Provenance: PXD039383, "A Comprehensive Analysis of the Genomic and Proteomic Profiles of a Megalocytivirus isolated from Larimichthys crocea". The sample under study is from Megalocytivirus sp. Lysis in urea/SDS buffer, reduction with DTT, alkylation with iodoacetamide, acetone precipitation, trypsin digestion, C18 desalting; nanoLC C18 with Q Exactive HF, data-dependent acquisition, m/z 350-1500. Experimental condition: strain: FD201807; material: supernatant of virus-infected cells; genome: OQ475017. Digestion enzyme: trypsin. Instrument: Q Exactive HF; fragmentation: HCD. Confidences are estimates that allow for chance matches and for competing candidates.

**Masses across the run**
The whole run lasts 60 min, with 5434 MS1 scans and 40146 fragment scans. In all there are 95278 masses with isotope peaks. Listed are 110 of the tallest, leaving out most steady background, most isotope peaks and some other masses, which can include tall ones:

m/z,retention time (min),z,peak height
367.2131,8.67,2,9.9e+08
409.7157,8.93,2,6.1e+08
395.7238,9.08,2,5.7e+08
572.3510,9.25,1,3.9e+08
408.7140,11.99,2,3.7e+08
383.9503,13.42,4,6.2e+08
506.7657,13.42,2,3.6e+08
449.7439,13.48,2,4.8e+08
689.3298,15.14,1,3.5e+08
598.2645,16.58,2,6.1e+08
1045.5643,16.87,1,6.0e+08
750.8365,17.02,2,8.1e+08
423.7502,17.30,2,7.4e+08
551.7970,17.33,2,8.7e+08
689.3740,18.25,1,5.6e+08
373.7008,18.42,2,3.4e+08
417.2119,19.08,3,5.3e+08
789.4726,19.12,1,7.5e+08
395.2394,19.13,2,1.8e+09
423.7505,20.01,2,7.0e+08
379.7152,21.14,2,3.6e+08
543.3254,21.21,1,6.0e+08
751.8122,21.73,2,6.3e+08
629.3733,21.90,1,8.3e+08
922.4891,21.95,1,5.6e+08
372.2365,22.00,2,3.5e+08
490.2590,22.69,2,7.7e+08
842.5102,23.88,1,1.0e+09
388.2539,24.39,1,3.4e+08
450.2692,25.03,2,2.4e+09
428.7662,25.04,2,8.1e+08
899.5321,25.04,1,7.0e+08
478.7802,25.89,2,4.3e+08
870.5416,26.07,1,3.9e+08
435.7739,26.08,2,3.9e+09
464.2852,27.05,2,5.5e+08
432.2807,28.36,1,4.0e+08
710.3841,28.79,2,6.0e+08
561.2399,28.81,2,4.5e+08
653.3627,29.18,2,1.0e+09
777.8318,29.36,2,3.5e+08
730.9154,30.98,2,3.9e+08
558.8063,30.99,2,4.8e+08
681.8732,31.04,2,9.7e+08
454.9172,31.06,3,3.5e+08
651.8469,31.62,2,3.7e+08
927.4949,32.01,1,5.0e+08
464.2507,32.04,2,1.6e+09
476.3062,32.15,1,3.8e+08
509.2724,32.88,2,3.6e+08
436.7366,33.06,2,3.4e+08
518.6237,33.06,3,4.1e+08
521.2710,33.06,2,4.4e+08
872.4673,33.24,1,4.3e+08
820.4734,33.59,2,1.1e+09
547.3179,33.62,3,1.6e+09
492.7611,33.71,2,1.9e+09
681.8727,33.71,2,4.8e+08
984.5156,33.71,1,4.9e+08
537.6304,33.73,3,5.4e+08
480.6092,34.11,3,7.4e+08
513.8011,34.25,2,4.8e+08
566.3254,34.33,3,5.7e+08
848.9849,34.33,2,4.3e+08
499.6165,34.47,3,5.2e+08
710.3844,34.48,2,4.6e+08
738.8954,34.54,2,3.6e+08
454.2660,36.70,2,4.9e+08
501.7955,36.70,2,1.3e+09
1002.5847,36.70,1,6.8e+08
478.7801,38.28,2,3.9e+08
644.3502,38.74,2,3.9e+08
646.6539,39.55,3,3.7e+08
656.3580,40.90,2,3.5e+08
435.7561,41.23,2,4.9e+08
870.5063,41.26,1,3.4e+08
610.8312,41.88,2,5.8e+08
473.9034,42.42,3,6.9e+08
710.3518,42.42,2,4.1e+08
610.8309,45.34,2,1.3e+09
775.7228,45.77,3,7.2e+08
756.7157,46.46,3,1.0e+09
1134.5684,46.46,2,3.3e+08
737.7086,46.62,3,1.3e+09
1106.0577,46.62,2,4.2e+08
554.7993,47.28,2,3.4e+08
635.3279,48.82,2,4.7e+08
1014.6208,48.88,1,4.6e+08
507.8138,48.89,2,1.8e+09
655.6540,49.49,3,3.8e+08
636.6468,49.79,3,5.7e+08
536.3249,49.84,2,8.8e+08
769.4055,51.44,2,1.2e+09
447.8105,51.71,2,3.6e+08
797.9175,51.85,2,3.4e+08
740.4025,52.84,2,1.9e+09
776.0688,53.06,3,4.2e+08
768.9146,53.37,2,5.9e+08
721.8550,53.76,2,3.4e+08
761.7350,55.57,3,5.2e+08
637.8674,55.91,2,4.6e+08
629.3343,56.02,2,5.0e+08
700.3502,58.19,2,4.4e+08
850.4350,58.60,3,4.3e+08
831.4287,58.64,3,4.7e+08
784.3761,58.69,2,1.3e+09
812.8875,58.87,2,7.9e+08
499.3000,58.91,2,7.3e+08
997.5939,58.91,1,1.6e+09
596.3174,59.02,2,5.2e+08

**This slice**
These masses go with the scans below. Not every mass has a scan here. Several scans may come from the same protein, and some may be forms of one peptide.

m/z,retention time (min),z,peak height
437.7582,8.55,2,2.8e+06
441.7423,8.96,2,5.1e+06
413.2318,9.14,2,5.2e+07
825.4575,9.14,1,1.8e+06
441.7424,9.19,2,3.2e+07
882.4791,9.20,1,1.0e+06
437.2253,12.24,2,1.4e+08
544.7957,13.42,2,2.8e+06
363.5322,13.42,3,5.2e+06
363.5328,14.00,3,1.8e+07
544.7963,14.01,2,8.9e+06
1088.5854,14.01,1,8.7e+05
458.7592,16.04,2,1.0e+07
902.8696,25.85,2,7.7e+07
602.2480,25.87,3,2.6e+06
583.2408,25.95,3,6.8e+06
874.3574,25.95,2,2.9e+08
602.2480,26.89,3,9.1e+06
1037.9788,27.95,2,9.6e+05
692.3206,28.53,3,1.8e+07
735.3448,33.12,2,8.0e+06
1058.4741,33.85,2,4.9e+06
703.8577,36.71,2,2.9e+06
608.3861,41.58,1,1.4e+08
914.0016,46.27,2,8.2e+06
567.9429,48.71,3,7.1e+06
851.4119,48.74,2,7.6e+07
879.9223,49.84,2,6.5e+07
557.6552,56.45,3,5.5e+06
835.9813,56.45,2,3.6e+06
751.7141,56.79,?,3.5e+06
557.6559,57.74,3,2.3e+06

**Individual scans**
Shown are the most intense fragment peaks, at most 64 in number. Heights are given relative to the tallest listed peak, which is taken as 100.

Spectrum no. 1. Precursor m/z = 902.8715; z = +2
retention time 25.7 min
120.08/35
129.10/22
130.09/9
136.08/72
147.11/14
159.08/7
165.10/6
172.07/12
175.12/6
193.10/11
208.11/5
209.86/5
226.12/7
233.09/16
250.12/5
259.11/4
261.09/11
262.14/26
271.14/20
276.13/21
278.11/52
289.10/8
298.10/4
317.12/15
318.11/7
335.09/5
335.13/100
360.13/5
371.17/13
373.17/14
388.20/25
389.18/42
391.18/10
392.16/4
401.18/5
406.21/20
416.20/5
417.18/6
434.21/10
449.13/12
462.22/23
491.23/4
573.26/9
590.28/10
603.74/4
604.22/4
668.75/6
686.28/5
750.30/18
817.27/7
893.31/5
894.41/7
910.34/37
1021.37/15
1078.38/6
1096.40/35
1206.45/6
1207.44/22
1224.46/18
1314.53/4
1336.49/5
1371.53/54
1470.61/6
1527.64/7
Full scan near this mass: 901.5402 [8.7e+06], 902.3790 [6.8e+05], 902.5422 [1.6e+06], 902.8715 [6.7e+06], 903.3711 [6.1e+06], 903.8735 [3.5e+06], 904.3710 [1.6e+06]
Leading candidate: YNGVFQE(cam)C(cam)C(cam)QAEDK (fairly confident, 90%)
Peaks accounted for:
ion	m/z
immonium F	120.08
y1-H2O	129.10
y1-NH3	130.09
immonium Y	136.08
y1	147.11
internal NG	172.07
a2	250.12
b2-NH3	261.09
y2	262.14
internal NGV	271.14
internal FQ	276.13
b2	278.11
internal C(cam)Q	289.10
b3-H2O	317.12
b3-NH3	318.11
b3	335.13
internal C(cam)QA	360.13
y3-H2O	373.17
y3	391.18
a4	406.21
b4-H2O	416.20
b4-NH3	417.18
b4	434.21
internal C(cam)C(cam)Q	449.13
y4	462.22
y5-NH3	573.26
y5	590.28
y9-H2O++	603.74
y9-NH3++	604.22
y10++	686.28
y6	750.30
y7-NH3	893.31
y7	910.34
y8-H2O	1078.38
y8	1096.40
y9-H2O	1206.45
y9-NH3	1207.44
y9	1224.46
y10	1371.53
y11	1470.61
y12	1527.64

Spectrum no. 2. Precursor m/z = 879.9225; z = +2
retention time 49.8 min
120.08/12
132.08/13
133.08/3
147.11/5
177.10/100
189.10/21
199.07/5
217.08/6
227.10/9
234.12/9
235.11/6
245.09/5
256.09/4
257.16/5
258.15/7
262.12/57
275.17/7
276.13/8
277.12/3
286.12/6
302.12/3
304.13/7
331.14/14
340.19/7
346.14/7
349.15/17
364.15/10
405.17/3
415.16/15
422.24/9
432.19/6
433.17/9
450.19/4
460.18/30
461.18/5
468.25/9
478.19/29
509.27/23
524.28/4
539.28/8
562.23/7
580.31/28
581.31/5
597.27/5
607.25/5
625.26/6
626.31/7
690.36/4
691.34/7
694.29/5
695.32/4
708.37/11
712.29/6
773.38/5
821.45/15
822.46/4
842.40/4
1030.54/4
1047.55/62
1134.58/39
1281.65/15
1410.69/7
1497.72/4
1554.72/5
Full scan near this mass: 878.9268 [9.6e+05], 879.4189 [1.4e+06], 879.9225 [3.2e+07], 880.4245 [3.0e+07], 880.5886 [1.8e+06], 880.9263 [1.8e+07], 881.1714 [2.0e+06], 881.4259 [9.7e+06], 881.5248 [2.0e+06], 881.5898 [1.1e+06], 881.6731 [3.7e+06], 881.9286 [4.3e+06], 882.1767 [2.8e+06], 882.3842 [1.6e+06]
Leading candidate: (cam)-FGSEFSPELQASFQK (leaning, 65%); else something else (doubtful, 35%)
Peaks accounted for:
ion	m/z
immonium F	120.08
y1	147.11
a1	177.10
internal SE-H2O	199.07
internal SE	217.08
internal PE	227.10
a2	234.12
internal FS	235.11
y2-H2O	257.16
y2-NH3	258.15
b2	262.12
y2	275.17
internal FQ	276.13
internal EF	277.12
b3-H2O	331.14
internal PEL	340.19
internal SEF-H2O	346.14
b3	349.15
internal SEF	364.15
y3	422.24
b4-H2O	460.18
internal PELQ	468.25
b4	478.19
y4	509.27
y9++	524.28
internal PELQA	539.28
y5	580.31
a5	597.27
b5-H2O	607.25
b5	625.26
internal PELQAS	626.31
y6-H2O	690.36
y6-NH3	691.34
b6-H2O	694.29
y6	708.37
b6	712.29
y7	821.45
y9-NH3	1030.54
y9	1047.55
y10	1134.58
y11	1281.65
y12	1410.69
y13	1497.72

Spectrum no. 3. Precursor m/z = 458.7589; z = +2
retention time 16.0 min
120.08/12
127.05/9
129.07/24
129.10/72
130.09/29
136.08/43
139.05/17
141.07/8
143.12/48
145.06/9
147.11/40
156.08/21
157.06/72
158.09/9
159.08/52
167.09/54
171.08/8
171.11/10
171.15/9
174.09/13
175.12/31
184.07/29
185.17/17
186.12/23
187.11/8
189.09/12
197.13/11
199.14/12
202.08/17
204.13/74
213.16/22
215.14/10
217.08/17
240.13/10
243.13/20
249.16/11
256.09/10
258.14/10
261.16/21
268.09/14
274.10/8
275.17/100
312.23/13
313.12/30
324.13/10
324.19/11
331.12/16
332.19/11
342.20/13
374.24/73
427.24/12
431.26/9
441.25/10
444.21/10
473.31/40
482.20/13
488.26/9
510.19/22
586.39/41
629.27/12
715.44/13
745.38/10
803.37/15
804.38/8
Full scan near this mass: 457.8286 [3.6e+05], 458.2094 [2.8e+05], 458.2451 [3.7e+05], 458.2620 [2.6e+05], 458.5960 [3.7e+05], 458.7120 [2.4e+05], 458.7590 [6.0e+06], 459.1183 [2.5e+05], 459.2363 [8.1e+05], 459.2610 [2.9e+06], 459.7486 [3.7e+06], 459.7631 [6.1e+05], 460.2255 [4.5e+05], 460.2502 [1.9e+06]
Leading candidate: (cam)-GSELVVAGK (doubtful, 35%); else (cam)-GSEIVVAGK (doubtful, 35%); else something else (doubtful, 30%)
These differ only by I and L, which have the same mass.
Peaks accounted for (top candidate):
ion	m/z
y1-H2O	129.10
y1-NH3	130.09
y1	147.11
a2	174.09
b2-H2O	184.07
y2-H2O	186.12
y2-NH3	187.11
b2	202.08
y2	204.13
y3-NH3	258.14
y3	275.17
internal LVV	312.23
b3-H2O	313.12
internal ELV-H2O	324.19
b3	331.12
internal ELV	342.20
y4	374.24
b4	444.21
y5	473.31
y6	586.39
y7	715.44

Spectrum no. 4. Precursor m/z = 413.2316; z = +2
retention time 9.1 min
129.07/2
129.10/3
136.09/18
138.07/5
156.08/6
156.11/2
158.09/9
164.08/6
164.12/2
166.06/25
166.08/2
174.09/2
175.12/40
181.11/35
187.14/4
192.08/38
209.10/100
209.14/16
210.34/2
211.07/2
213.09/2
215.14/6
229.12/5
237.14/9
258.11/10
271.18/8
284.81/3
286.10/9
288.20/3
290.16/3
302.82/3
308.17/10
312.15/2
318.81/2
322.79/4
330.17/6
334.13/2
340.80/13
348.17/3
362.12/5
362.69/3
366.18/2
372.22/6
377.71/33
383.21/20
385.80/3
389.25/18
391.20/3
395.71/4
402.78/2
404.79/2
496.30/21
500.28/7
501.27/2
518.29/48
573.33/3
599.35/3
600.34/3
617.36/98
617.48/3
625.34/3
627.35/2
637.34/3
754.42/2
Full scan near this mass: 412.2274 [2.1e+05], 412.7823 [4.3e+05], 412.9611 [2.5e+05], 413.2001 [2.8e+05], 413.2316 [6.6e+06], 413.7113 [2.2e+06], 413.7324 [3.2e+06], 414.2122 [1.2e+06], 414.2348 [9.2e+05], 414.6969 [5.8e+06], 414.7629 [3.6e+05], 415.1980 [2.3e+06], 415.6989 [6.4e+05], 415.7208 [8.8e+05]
Leading candidate: AHVETLR (confident, 99%)
Peaks accounted for:
ion	m/z
y1-NH3	158.09
y1	175.12
a2	181.11
internal TL-CO	187.14
b2	209.10
internal HV-CO	209.14
internal TL	215.14
internal VE	229.12
internal HV	237.14
y2-NH3	271.18
y2	288.20
b3-H2O	290.16
b3	308.17
internal VET	330.17
y3-NH3	372.22
y6++	377.71
y3	389.25
y4-H2O	500.28
y4	518.29
y5-H2O	599.35
y5-NH3	600.34
y5	617.36
y6	754.42

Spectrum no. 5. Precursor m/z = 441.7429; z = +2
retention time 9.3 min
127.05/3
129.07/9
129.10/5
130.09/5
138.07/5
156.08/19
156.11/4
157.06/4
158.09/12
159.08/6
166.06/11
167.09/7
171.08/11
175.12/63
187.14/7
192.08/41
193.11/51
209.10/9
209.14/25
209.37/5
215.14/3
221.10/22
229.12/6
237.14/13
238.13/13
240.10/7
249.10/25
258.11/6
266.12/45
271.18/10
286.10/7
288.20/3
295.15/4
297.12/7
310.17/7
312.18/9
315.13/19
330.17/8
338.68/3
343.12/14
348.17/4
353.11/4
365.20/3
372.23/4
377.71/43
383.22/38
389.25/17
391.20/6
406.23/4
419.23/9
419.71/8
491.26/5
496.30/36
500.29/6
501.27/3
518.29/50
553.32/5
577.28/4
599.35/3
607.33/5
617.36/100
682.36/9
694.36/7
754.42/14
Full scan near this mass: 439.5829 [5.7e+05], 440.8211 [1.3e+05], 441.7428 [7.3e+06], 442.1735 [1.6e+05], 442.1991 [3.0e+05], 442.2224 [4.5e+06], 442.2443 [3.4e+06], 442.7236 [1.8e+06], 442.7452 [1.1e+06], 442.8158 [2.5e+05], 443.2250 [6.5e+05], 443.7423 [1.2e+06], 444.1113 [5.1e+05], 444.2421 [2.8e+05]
Compared with scan 4, this peptide measures about 57.02 Da heavier. Shared peaks include scan 4's y1, y2, y3, y4, y5, y6 and y6++. Moved by the same mass: scan 4's b2 to 266.12, b3 to 365.20.
Leading candidate: (cam)-AHVETLR (fairly confident, 85%); else something else (doubtful, 15%)
Peaks accounted for:
ion	m/z
b1	129.07
y1-NH3	158.09
y1	175.12
internal TL-CO	187.14
internal HV-CO	209.14
internal TL	215.14
internal VE	229.12
internal HV	237.14
a2	238.13
b2	266.12
y2-NH3	271.18
y2	288.20
internal VET	330.17
b3	365.20
y3-NH3	372.23
y6++	377.71
y3	389.25
y4-H2O	500.29
y4	518.29
b5-H2O	577.28
y5-H2O	599.35
y5	617.36
y6	754.42

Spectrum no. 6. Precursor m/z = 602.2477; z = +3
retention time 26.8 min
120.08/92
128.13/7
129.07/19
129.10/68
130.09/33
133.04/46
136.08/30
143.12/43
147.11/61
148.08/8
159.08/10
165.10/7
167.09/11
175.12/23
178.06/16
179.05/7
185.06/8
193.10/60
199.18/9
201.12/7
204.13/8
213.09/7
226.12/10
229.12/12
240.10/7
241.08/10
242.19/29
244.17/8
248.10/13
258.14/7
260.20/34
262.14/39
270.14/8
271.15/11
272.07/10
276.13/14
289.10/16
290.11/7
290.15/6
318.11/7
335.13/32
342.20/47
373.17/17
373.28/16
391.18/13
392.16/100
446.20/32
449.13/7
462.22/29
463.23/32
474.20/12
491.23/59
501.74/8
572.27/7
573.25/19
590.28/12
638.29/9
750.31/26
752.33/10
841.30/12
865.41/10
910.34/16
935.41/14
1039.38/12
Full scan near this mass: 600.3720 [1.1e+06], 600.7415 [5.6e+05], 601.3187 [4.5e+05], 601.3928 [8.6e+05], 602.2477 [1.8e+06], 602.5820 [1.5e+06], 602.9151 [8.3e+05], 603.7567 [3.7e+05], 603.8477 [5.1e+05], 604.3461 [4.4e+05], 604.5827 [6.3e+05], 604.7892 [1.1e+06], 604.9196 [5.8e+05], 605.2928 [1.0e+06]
The same neutral mass as scan 1, at another charge. A modification may sit on another residue here, which would move the fragments between the two sites. The peaks in common include scan 1's y1, y2, y3, y4, y5, y6 and y7.
Leading candidate: (cam)-YNGVFQEC(cam)C(cam)QAEDK (leaning, 75%); else something else (doubtful, 25%)
Peaks accounted for:
ion	m/z
immonium F	120.08
y1-H2O	129.10
y1-NH3	130.09
immonium C(cam)	133.04
immonium Y	136.08
y1	147.11
a1	193.10
y2	262.14
internal FQ	276.13
internal C(cam)Q	289.10
b2-NH3	318.11
b2	335.13
y3-H2O	373.17
y3	391.18
b3	392.16
internal C(cam)C(cam)Q	449.13
y4	462.22
a4	463.23
b4-NH3	474.20
b4	491.23
y5-H2O	572.27
y5-NH3	573.25
y5	590.28
b5	638.29
y6	750.31
y7	910.34
y8	1039.38

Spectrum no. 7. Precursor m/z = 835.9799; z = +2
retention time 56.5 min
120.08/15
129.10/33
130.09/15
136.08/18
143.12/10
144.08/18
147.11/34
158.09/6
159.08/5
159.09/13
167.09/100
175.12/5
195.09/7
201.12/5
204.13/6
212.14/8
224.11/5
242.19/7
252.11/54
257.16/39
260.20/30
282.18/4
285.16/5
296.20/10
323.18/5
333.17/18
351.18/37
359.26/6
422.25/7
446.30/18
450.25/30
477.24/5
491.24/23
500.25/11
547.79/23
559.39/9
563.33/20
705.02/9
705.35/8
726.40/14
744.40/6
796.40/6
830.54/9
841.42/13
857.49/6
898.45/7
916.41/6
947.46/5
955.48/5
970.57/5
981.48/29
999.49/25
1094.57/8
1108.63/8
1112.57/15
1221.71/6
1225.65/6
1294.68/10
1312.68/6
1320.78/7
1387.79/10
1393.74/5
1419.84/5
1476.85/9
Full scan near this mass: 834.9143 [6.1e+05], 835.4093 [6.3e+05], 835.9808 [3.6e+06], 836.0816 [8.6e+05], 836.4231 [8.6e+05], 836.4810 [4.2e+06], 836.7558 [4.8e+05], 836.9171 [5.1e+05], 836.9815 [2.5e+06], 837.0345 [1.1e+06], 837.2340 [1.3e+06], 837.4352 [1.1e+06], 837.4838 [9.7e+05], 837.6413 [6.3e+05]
Leading candidate: H(cam)GVVLYDGTILSVIK (fairly confident, 85%); else (cam)-HGVVLYDGTILSVIK (doubtful, 5%)
The fragments leave the site open.
Protein: ORF023R (A0A8A6RL76)
Peaks accounted for (top candidate):
ion	m/z
y1-H2O	129.10
y1-NH3	130.09
immonium Y	136.08
y1	147.11
internal GT	159.08
a1	167.09
internal LS	201.12
a2	224.11
y2-H2O	242.19
b2	252.11
y2	260.20
a3	323.18
b3-H2O	333.17
b3	351.18
y3	359.26
a4	422.25
y4	446.30
b4	450.25
b9-H2O++	491.24
b9++	500.25
b10-H2O++	547.79
y5	559.39
b5	563.33
b6	726.40
y8	830.54
b7	841.42
b8	898.45
b9-H2O	981.48
b9	999.49
b10-H2O	1094.57
y10	1108.63
b10	1112.57
y11	1221.71
b11	1225.65
b12-H2O	1294.68
b12	1312.68
y12	1320.78
b13-H2O	1393.74
y13	1419.84
y14	1476.85

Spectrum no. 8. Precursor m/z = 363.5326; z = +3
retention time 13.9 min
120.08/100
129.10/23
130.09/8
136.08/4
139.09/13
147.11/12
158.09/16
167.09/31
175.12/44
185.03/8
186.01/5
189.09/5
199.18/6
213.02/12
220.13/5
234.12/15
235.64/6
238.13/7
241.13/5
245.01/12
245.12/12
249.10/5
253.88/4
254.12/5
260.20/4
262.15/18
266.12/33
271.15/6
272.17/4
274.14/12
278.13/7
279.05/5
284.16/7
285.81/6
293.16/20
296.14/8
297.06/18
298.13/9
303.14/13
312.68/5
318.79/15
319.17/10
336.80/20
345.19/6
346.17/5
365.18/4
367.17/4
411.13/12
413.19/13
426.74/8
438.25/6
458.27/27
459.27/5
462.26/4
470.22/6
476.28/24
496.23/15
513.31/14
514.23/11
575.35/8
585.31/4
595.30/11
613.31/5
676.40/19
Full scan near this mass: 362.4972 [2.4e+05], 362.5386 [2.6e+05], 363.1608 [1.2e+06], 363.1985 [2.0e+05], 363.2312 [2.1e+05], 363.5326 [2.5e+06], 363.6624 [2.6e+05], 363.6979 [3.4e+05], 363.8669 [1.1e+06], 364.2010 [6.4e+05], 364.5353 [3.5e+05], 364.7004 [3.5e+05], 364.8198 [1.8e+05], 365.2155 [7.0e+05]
Leading candidate: (cam)-FAHTVITSR (tentative, 60%); else FAH(cam)TVITSR (doubtful, 15%); else something else (doubtful, 25%)
The fragments leave the site open.
Peaks accounted for (top candidate):
ion	m/z
immonium F	120.08
y1-NH3	158.09
y1	175.12
internal TS	189.09
y2-NH3	245.12
y2	262.15
y3-H2O	345.19
y3-NH3	346.17
b3	413.19
y4-H2O	458.27
y4	476.28
b4-H2O	496.23
y5	575.35
a5	585.31
b5-H2O	595.30
b5	613.31
y6	676.40

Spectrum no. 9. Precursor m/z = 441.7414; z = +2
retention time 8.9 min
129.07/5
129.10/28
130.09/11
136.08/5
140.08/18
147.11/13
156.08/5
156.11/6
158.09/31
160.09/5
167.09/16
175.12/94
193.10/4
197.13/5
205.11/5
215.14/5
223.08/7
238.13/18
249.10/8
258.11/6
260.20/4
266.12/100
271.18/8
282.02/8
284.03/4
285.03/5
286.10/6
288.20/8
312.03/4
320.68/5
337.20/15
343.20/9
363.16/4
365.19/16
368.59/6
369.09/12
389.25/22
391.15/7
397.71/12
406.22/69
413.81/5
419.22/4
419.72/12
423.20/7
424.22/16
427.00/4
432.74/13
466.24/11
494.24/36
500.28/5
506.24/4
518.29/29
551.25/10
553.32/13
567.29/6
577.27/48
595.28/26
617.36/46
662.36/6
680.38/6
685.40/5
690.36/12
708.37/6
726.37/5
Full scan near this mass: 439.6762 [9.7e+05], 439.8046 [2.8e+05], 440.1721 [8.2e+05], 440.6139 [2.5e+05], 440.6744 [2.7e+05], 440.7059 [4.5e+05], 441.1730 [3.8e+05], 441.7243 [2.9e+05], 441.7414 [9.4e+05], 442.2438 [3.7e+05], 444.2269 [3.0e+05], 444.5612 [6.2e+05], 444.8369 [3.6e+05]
Same precursor as scan 5 and at about the same time. A modification may sit on another residue here, which would move the fragments between the two sites. The peaks in common include that scan's b2, b3, y1, y2, y3, y4 and y5.
Leading candidate: AH(cam)VETLR (leaning, 65%); else (cam)-AHVETLR (doubtful, 10%); else something else (doubtful, 25%)
The fragments leave the site open.
Peaks accounted for (top candidate):
ion	m/z
y1-NH3	158.09
y1	175.12
internal TL-H2O	197.13
internal TL	215.14
a2	238.13
b2	266.12
y2-NH3	271.18
y2	288.20
a3	337.20
b3	365.19
y3	389.25
y6-NH3++	397.71
y6++	406.22
internal H(cam)VE	423.20
precursor-H2O++	432.74
a4	466.24
b4	494.24
y4-H2O	500.28
y4	518.29
a5	567.29
b5-H2O	577.27
b5	595.28
y5	617.36
a6	680.38
b6-H2O	690.36
b6	708.37

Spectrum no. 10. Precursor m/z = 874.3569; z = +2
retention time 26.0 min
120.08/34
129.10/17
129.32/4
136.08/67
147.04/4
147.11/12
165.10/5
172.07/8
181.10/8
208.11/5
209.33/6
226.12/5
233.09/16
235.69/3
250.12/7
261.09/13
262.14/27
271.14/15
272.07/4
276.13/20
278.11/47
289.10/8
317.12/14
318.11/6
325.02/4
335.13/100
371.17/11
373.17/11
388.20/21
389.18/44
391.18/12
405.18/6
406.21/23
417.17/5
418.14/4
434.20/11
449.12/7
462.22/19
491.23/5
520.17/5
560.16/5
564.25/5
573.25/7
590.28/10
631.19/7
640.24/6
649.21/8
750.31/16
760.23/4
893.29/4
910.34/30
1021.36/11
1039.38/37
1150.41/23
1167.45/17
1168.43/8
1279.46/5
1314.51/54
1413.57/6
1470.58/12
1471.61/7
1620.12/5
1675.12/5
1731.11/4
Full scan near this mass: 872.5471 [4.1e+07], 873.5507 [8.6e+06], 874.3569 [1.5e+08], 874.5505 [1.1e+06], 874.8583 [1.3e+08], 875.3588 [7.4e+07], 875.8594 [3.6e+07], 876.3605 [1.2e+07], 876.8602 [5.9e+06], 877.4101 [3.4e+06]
Against scan 1, the neutral mass is about 57.03 Da lighter. Recurring here: that scan's b4, y1, y2, y3, y4, y5, y6 and y7. Moved by the same mass: that scan's y8 to 1039.38, y9 to 1167.45, y10 to 1314.51, y11 to 1413.57.
Leading candidate: YNGVFQEC(cam)C(cam)QAEDK (confident, 99%)
Peaks accounted for:
ion	m/z
immonium F	120.08
y1-H2O	129.10
immonium Y	136.08
y1	147.11
internal NG	172.07
a2	250.12
b2-NH3	261.09
y2	262.14
internal NGV	271.14
internal FQ	276.13
b2	278.11
internal C(cam)Q	289.10
b3-H2O	317.12
b3-NH3	318.11
b3	335.13
y3-H2O	373.17
y3	391.18
internal FQE	405.18
a4	406.21
b4-NH3	417.17
internal QEC(cam)	418.14
b4	434.20
internal C(cam)C(cam)Q	449.12
y4	462.22
b5-NH3	564.25
y5-NH3	573.25
y5	590.28
y6	750.31
y7	910.34
y8	1039.38
y9-NH3	1150.41
y9	1167.45
y10	1314.51
y11	1413.57

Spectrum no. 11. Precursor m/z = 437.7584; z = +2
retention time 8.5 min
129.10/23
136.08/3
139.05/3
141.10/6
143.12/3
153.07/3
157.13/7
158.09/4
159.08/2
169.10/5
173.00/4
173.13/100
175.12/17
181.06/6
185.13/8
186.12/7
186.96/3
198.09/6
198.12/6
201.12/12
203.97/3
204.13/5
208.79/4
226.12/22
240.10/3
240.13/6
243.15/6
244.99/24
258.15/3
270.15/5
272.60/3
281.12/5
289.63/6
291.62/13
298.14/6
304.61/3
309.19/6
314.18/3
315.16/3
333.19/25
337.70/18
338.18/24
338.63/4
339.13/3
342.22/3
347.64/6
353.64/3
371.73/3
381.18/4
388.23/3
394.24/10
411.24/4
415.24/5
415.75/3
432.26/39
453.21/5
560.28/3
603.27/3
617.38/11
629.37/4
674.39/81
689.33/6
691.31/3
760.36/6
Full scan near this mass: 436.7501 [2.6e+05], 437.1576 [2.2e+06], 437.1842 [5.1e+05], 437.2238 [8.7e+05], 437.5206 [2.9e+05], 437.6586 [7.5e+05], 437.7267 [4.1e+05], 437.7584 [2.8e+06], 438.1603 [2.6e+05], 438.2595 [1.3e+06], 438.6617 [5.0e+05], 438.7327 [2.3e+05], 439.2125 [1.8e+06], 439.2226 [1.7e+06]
Leading candidate: SLGK(cam)VGTR (fairly confident, 90%)
Peaks accounted for:
ion	m/z
y1-NH3	158.09
internal GT	159.08
a2	173.13
y1	175.12
b2	201.12
b3-H2O	240.13
internal GK(cam)	243.15
b3	258.15
y5++	309.19
y3	333.19
y6++	337.70
internal GK(cam)V	342.22
y7++	394.24
y4	432.26
y5	617.38
y6	674.39

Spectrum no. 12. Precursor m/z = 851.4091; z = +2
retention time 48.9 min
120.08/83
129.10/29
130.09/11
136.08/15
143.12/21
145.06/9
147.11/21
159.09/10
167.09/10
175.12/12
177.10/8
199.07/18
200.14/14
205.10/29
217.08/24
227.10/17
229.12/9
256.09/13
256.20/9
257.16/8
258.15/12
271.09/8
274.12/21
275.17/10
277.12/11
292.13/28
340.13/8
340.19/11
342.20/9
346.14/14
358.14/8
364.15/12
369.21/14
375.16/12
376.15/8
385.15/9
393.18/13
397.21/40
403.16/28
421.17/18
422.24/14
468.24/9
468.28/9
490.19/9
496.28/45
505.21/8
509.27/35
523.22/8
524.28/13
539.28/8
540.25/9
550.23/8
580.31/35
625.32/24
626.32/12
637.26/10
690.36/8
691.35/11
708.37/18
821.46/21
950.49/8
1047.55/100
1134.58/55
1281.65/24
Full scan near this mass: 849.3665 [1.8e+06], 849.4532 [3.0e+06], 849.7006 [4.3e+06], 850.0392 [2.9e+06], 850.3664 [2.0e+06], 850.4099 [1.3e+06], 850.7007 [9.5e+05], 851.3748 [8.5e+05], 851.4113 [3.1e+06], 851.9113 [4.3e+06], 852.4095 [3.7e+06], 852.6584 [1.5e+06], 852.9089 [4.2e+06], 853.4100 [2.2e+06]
Leading candidate: FGSEFSPELQASFQK (confident, 99%)
Peaks accounted for:
ion	m/z
immonium F	120.08
y1-H2O	129.10
y1-NH3	130.09
internal GS	145.06
y1	147.11
a2	177.10
internal SE-H2O	199.07
b2	205.10
internal SE	217.08
internal PE	227.10
y2-H2O	257.16
y2-NH3	258.15
b3-H2O	274.12
y2	275.17
internal EF	277.12
b3	292.13
internal PEL	340.19
internal SEF-H2O	346.14
internal SEF	364.15
a4	393.18
b4-H2O	403.16
b4	421.17
y3	422.24
internal PELQ	468.24
y4	509.27
y9++	524.28
internal PELQA	539.28
b5-H2O	550.23
y5	580.31
internal PELQAS	626.32
b6-H2O	637.26
y6-H2O	690.36
y6	708.37
y7	821.46
y8	950.49
y9	1047.55
y10	1134.58
y11	1281.65

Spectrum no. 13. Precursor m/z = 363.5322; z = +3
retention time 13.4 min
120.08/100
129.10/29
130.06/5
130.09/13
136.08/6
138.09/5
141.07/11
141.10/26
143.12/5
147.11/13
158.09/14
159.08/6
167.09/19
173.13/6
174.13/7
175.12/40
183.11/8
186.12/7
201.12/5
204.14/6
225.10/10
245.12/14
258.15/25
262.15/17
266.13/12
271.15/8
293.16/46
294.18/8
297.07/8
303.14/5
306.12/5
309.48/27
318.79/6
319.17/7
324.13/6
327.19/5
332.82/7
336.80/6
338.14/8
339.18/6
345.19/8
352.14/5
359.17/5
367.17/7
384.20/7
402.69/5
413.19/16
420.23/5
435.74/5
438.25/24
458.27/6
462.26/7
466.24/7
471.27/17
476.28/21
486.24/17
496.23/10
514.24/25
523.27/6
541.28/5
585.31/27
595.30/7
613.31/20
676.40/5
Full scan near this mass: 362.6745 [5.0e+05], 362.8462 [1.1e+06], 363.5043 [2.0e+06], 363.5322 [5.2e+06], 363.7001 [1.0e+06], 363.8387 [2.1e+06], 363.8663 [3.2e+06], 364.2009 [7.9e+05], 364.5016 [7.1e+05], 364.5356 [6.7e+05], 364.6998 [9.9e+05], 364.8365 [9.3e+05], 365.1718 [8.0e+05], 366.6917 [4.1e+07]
Leading candidate: FAH(cam)TVITSR (fairly confident, 85%); else something else (doubtful, 15%)
Peaks accounted for:
ion	m/z
immonium F	120.08
y1-NH3	158.09
y1	175.12
y2-NH3	245.12
y2	262.15
y3-H2O	345.19
internal AH(cam)T	367.17
b3	413.19
y7++	435.74
y4-H2O	458.27
y8-H2O++	462.26
internal AH(cam)TV	466.24
y8++	471.27
y4	476.28
a4	486.24
b4-H2O	496.23
b4	514.24
a5	585.31
b5-H2O	595.30
b5	613.31
y6	676.40

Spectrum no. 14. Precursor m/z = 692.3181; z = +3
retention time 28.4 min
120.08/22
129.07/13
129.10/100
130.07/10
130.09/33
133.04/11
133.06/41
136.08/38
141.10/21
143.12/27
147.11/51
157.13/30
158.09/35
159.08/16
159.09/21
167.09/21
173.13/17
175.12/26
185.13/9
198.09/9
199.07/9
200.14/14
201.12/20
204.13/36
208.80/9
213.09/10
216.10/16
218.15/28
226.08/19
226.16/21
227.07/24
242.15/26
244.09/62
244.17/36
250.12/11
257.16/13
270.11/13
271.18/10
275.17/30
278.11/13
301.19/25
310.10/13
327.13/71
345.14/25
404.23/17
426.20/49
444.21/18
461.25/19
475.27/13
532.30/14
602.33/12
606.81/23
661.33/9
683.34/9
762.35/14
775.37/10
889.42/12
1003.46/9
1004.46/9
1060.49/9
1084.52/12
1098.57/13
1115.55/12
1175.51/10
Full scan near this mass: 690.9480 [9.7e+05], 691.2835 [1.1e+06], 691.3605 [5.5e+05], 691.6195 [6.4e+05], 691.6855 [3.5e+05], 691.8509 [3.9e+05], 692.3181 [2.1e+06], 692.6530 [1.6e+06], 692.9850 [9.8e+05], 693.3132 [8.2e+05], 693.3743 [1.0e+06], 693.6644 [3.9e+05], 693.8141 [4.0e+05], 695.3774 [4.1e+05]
Leading candidate: DQTVIQNTDGNNNE(cam)AWAK (leaning, 75%); else something else (doubtful, 25%)
Peaks accounted for:
ion	m/z
y1-H2O	129.10
y1-NH3	130.09
y1	147.11
immonium W	159.09
y2-H2O	200.14
y2-NH3	201.12
a2	216.10
y2	218.15
b2-H2O	226.08
b2-NH3	227.07
b2	244.09
b3-H2O	327.13
b3	345.14
y3	404.23
b4-H2O	426.20
b4	444.21
y4	475.27
y5	661.33
y6	775.37
y7	889.42
y8	1003.46
y8 isotope	1004.46
y9	1060.49
y10	1175.51

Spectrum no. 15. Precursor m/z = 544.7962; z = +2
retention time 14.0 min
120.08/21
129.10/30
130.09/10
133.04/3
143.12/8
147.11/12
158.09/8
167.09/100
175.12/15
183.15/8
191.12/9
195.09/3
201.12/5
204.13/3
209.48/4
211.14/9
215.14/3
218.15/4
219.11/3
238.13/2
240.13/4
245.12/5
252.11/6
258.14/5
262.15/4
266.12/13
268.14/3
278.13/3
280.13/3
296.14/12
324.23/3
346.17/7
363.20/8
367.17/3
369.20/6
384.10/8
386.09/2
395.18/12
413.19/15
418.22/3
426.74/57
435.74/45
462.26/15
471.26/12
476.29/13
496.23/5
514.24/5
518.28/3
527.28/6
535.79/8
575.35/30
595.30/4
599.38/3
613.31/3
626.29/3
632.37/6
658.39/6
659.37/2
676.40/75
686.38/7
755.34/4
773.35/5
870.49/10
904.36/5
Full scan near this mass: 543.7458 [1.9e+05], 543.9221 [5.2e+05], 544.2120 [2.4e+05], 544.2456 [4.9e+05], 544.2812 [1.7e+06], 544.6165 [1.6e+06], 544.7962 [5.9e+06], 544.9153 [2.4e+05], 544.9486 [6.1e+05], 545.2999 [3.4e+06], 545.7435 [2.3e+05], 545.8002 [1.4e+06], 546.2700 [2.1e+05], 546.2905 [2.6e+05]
The same neutral mass as scan 13, at another charge. Recurring here: scan 13's b4, b5, y1, y2, y4, y6, y7++ and y8++.
Leading candidate: FAH(cam)TVITSR (fairly confident, 90%)
Peaks accounted for:
ion	m/z
immonium F	120.08
y1-NH3	158.09
y1	175.12
a2	191.12
internal TV	201.12
internal IT	215.14
b2	219.11
internal AH(cam)-CO	238.13
y2-NH3	245.12
y2	262.15
internal AH(cam)	266.12
internal H(cam)T-CO	268.14
internal H(cam)T-H2O	278.13
internal H(cam)T	296.14
y3-NH3	346.17
y3	363.20
b3-H2O	395.18
b3	413.19
y7-H2O++	426.74
y7++	435.74
y8-H2O++	462.26
y8++	471.26
y4	476.29
b4-H2O	496.23
b4	514.24
precursor-H2O++	535.79
y5	575.35
b5-H2O	595.30
b5	613.31
y6-H2O	658.39
y6-NH3	659.37
y6	676.40
y7	870.49

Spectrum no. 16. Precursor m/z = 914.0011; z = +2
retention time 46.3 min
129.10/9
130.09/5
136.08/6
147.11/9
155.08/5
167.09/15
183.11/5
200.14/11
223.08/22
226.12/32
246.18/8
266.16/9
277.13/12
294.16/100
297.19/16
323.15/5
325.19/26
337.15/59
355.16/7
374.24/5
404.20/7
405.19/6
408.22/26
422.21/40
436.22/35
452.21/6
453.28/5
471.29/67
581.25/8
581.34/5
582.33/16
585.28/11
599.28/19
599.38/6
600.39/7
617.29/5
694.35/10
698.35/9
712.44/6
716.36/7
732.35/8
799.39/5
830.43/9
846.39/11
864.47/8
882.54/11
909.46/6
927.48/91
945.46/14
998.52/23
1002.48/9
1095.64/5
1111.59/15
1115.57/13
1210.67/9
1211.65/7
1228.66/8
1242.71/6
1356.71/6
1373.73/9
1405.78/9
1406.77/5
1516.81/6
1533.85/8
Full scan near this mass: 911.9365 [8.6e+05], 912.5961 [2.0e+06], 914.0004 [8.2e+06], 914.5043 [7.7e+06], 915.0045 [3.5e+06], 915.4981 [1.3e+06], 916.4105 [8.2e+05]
Leading candidate: VH(cam)QYFNVGLIQPGAVK (leaning, 75%); else something else (doubtful, 25%)
Peaks accounted for:
ion	m/z
y1-H2O	129.10
y1-NH3	130.09
immonium Y	136.08
y1	147.11
internal PG	155.08
internal QP	226.12
y2	246.18
a2	266.16
b2	294.16
internal H(cam)Q	323.15
internal PGAV	325.19
y4	374.24
b3-H2O	404.20
b3-NH3	405.19
b3	422.21
y5	471.29
y6-NH3	582.33
b4	585.28
y7	712.44
b5	732.35
b6	846.39
y15++	864.47
y9	882.54
b7	945.46
b8	1002.48
y11	1095.64
b9	1115.57
b10	1228.66
y12	1242.71
b11	1356.71
y13	1405.78
y14-NH3	1516.81
y14	1533.85

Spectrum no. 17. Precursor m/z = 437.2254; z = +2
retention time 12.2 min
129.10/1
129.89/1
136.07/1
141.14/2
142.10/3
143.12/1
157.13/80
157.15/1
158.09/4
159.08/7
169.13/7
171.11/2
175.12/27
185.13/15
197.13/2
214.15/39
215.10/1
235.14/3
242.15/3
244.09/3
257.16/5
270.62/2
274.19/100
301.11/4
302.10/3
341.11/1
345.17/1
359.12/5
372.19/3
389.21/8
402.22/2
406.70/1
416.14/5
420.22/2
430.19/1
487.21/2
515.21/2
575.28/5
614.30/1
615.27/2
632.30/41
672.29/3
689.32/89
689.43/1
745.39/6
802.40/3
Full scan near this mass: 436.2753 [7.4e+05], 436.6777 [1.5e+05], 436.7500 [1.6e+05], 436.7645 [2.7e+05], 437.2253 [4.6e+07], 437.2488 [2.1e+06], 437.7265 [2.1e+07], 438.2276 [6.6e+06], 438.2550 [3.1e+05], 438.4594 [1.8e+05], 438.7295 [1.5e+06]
Leading candidate: ALGGE(cam)DVR (leaning, 75%); else something else (doubtful, 25%)
Peaks accounted for:
ion	m/z
internal LG-CO	143.12
a2	157.13
y1-NH3	158.09
internal LG	171.11
y1	175.12
b2	185.13
a3	214.15
internal DV	215.10
b3	242.15
internal GE(cam)	244.09
y2-NH3	257.16
y2	274.19
internal GGE(cam)	301.11
internal E(cam)D	302.10
internal GE(cam)D-H2O	341.11
internal GE(cam)D	359.12
y3-NH3	372.19
y3	389.21
internal GGE(cam)D	416.14
y4	575.28
y5-NH3	615.27
y5	632.30
y6-NH3	672.29
y6	689.32
y7	802.40

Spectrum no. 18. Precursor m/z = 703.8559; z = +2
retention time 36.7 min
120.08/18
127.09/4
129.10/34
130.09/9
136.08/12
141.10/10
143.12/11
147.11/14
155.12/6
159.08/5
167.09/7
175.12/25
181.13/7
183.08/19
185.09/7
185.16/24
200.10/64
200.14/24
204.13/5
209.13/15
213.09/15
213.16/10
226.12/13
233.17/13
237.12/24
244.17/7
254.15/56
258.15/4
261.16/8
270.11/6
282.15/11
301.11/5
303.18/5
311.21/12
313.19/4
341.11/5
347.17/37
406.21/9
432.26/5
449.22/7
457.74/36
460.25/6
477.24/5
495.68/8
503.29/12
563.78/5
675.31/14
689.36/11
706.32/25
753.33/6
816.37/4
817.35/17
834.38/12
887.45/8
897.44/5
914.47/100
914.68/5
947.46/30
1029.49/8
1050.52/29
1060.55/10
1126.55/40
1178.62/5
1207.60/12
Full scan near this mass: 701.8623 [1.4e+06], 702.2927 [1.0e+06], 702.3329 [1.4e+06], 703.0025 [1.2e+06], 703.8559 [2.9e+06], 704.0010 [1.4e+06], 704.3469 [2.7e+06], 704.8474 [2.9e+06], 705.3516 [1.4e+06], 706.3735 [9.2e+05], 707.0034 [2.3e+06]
Leading candidate: AQFILQGD(cam)AC(cam)VK (leaning, 75%); else something else (doubtful, 25%)
Peaks accounted for:
ion	m/z
immonium F	120.08
y1-H2O	129.10
y1-NH3	130.09
y1	147.11
b2-NH3	183.08
b2	200.10
internal GD(cam)A	301.11
b3	347.17
y3	406.21
a4	432.26
b4	460.25
y4	477.24
y6	706.32
y7-H2O	816.37
y7-NH3	817.35
y7	834.38
y8	947.46
y9	1060.55
y10	1207.60

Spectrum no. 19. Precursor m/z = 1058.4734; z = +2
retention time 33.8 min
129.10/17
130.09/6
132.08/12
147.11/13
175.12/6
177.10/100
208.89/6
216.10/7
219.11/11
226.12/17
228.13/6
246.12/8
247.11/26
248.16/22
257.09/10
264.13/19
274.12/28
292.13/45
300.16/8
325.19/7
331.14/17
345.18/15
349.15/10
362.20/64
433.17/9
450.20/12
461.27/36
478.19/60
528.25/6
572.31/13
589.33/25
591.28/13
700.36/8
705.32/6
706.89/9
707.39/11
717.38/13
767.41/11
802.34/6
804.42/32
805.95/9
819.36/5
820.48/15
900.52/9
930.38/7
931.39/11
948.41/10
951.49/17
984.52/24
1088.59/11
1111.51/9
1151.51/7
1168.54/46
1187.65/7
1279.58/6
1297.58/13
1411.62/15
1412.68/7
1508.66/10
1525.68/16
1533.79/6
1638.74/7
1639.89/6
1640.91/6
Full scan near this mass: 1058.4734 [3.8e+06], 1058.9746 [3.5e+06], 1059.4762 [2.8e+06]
Leading candidate: (cam)-FSGELNNEGC(cam)FSQQVNTK (tentative, 60%); else something else (tentative, 40%)
Peaks accounted for:
ion	m/z
y1-H2O	129.10
y1-NH3	130.09
y1	147.11
a1	177.10
internal SQ	216.10
internal LN	228.13
y2	248.16
a2	264.13
b2-H2O	274.12
b2	292.13
internal GEL	300.16
b3-H2O	331.14
y3-NH3	345.18
b3	349.15
y3	362.20
a4	450.20
y4	461.27
b4	478.19
y5-NH3	572.31
y5	589.33
b5	591.28
y6-NH3	700.36
b6	705.32
y6	717.38
b7-NH3	802.34
y7	804.42
b7	819.36
b8-NH3	931.39
b8	948.41
y8	951.49
y9	1111.51
y10-NH3	1151.51
y10	1168.54
y11-H2O	1279.58
y11	1297.58
y12	1411.62
y13-NH3	1508.66
y13	1525.68
y14	1638.74

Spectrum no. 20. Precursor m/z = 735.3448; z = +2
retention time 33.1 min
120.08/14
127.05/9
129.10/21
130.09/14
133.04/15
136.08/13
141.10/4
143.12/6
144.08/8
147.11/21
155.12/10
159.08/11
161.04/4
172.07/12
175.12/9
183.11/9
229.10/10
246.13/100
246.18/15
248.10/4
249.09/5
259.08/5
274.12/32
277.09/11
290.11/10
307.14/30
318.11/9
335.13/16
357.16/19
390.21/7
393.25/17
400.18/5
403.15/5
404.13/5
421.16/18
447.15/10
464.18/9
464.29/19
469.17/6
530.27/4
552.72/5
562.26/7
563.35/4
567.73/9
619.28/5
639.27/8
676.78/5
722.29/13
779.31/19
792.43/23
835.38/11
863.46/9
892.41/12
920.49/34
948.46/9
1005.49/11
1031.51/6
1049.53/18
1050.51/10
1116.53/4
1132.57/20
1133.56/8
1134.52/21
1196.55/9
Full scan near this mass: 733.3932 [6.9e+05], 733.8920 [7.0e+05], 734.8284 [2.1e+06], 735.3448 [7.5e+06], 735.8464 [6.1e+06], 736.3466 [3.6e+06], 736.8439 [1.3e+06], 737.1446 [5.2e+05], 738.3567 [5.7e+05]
Leading candidate: C(cam)LM(ox)EGAGD(cam)VAFVK (leaning, 75%); else something else (doubtful, 25%)
Peaks accounted for:
ion	m/z
immonium F	120.08
y1-H2O	129.10
y1-NH3	130.09
a1	133.04
y1	147.11
a2	246.13
y2	246.18
internal M(ox)E-CO	249.09
internal M(ox)E-H2O	259.08
b2	274.12
internal M(ox)E	277.09
b3-CH4SO	357.16
y3	393.25
internal AGD(cam)V	400.18
b3-H2O	403.15
b3	421.16
y4	464.29
y5	563.35
y7	792.43
y8	863.46
y9	920.49
y10-H2O	1031.51
y10	1049.53
y11-CH4SO	1132.57
y11	1196.55

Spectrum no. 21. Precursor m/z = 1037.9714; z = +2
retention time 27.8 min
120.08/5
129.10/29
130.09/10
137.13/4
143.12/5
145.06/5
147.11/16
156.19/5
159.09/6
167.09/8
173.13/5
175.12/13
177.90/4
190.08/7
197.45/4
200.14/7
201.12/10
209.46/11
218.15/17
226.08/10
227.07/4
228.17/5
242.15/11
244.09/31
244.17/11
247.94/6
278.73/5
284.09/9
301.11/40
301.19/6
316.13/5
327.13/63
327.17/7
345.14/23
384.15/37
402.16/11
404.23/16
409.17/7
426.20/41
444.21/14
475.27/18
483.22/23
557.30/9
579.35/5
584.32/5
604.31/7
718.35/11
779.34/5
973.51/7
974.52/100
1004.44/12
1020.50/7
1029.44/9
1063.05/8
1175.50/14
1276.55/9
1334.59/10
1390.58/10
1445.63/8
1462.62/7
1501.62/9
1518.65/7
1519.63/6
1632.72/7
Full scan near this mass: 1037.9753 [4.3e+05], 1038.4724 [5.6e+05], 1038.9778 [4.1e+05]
Leading candidate: DQTVIQNTD(cam)GNNNEAWAK (leaning, 70%); else something else (doubtful, 30%)
Peaks accounted for:
ion	m/z
y1-H2O	129.10
y1-NH3	130.09
y1	147.11
immonium W	159.09
y2-H2O	200.14
y2-NH3	201.12
y2	218.15
b2-H2O	226.08
b2-NH3	227.07
internal IQ	242.15
b2	244.09
b3-H2O	327.13
b3	345.14
y3	404.23
b4-H2O	426.20
b4	444.21
y4	475.27
b5	557.30
y5	604.31
y6	718.35
y10	1175.50
y11	1276.55
y13-NH3	1501.62
y13	1518.65

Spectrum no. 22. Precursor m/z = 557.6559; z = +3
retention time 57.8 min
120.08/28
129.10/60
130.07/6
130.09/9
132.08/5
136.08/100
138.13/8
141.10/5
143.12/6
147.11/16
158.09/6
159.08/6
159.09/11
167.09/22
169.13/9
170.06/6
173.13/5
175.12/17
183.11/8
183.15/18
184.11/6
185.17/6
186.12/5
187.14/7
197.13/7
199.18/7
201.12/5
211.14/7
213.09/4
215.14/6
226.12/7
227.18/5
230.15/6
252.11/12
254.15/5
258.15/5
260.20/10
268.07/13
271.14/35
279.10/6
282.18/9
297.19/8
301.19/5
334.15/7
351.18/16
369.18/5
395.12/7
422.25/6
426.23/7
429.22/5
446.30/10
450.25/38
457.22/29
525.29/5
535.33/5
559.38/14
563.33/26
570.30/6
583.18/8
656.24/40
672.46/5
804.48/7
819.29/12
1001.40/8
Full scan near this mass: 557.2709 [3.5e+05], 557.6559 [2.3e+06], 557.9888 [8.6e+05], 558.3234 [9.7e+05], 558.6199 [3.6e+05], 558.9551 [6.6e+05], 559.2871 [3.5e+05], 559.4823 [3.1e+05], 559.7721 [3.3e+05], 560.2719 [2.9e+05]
Same neutral mass as scan 7, at another charge. A modification may sit on another residue here, which would move the fragments between the two sites. Recurring here: that scan's b2, b3, b4, b5, y1, y2, y4 and y5.
Leading candidate: (cam)-HGVVLYDGTILSVIK (tentative, 55%); else H(cam)GVVLYDGTILSVIK (doubtful, 15%); else something else (doubtful, 30%)
The fragments leave the site open.
Protein: ORF023R (A0A8A6RL76), if the peptide is right
Peaks accounted for (top candidate):
ion	m/z
y1-H2O	129.10
y1-NH3	130.09
immonium Y	136.08
y1	147.11
a1	167.09
y4-NH3++	215.14
b2	252.11
y2	260.20
b3	351.18
y4	446.30
b4	450.25
a5	535.33
y5	559.38
b5	563.33
y6	672.46

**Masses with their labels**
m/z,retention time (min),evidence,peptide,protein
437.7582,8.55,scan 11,SLGK(cam)VGTR,-
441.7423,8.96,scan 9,AH(cam)VETLR (uncertain),-
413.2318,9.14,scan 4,AHVETLR,-
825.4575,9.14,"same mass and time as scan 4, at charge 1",AHVETLR,-
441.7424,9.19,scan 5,(cam)-AHVETLR,-
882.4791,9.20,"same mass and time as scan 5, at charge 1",(cam)-AHVETLR,-
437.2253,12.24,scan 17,ALGGE(cam)DVR (uncertain),-
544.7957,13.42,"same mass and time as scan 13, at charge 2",FAH(cam)TVITSR,-
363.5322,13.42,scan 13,FAH(cam)TVITSR,-
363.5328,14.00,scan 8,(cam)-FAHTVITSR (uncertain),-
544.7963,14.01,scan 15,FAH(cam)TVITSR,-
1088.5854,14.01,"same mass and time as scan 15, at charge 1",FAH(cam)TVITSR,-
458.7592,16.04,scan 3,(cam)-GSELVVAGK (only a guess),-
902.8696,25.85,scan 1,YNGVFQE(cam)C(cam)C(cam)QAEDK,-
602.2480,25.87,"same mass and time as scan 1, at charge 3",YNGVFQE(cam)C(cam)C(cam)QAEDK,-
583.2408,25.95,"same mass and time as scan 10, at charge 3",YNGVFQEC(cam)C(cam)QAEDK,-
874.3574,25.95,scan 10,YNGVFQEC(cam)C(cam)QAEDK,-
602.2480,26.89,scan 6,(cam)-YNGVFQEC(cam)C(cam)QAEDK (uncertain),-
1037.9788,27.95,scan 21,DQTVIQNTD(cam)GNNNEAWAK (uncertain),-
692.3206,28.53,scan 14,DQTVIQNTDGNNNE(cam)AWAK (uncertain),-
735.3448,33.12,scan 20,C(cam)LM(ox)EGAGD(cam)VAFVK (uncertain),-
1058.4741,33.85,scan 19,(cam)-FSGELNNEGC(cam)FSQQVNTK (uncertain),-
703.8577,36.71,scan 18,AQFILQGD(cam)AC(cam)VK (uncertain),-
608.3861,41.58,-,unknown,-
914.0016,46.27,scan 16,VH(cam)QYFNVGLIQPGAVK (uncertain),-
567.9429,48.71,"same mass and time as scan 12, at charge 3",FGSEFSPELQASFQK,-
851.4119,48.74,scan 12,FGSEFSPELQASFQK,-
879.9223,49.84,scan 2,(cam)-FGSEFSPELQASFQK (uncertain),-
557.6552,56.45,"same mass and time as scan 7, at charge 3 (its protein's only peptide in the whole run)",H(cam)GVVLYDGTILSVIK (site uncertain),ORF023R (A0A8A6RL76) (rests on one peptide)
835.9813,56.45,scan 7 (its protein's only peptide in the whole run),H(cam)GVVLYDGTILSVIK (site uncertain),ORF023R (A0A8A6RL76) (rests on one peptide)
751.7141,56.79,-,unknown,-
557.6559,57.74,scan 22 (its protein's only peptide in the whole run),(cam)-HGVVLYDGTILSVIK (uncertain),"ORF023R (A0A8A6RL76), if the peptide is right (rests on one peptide)"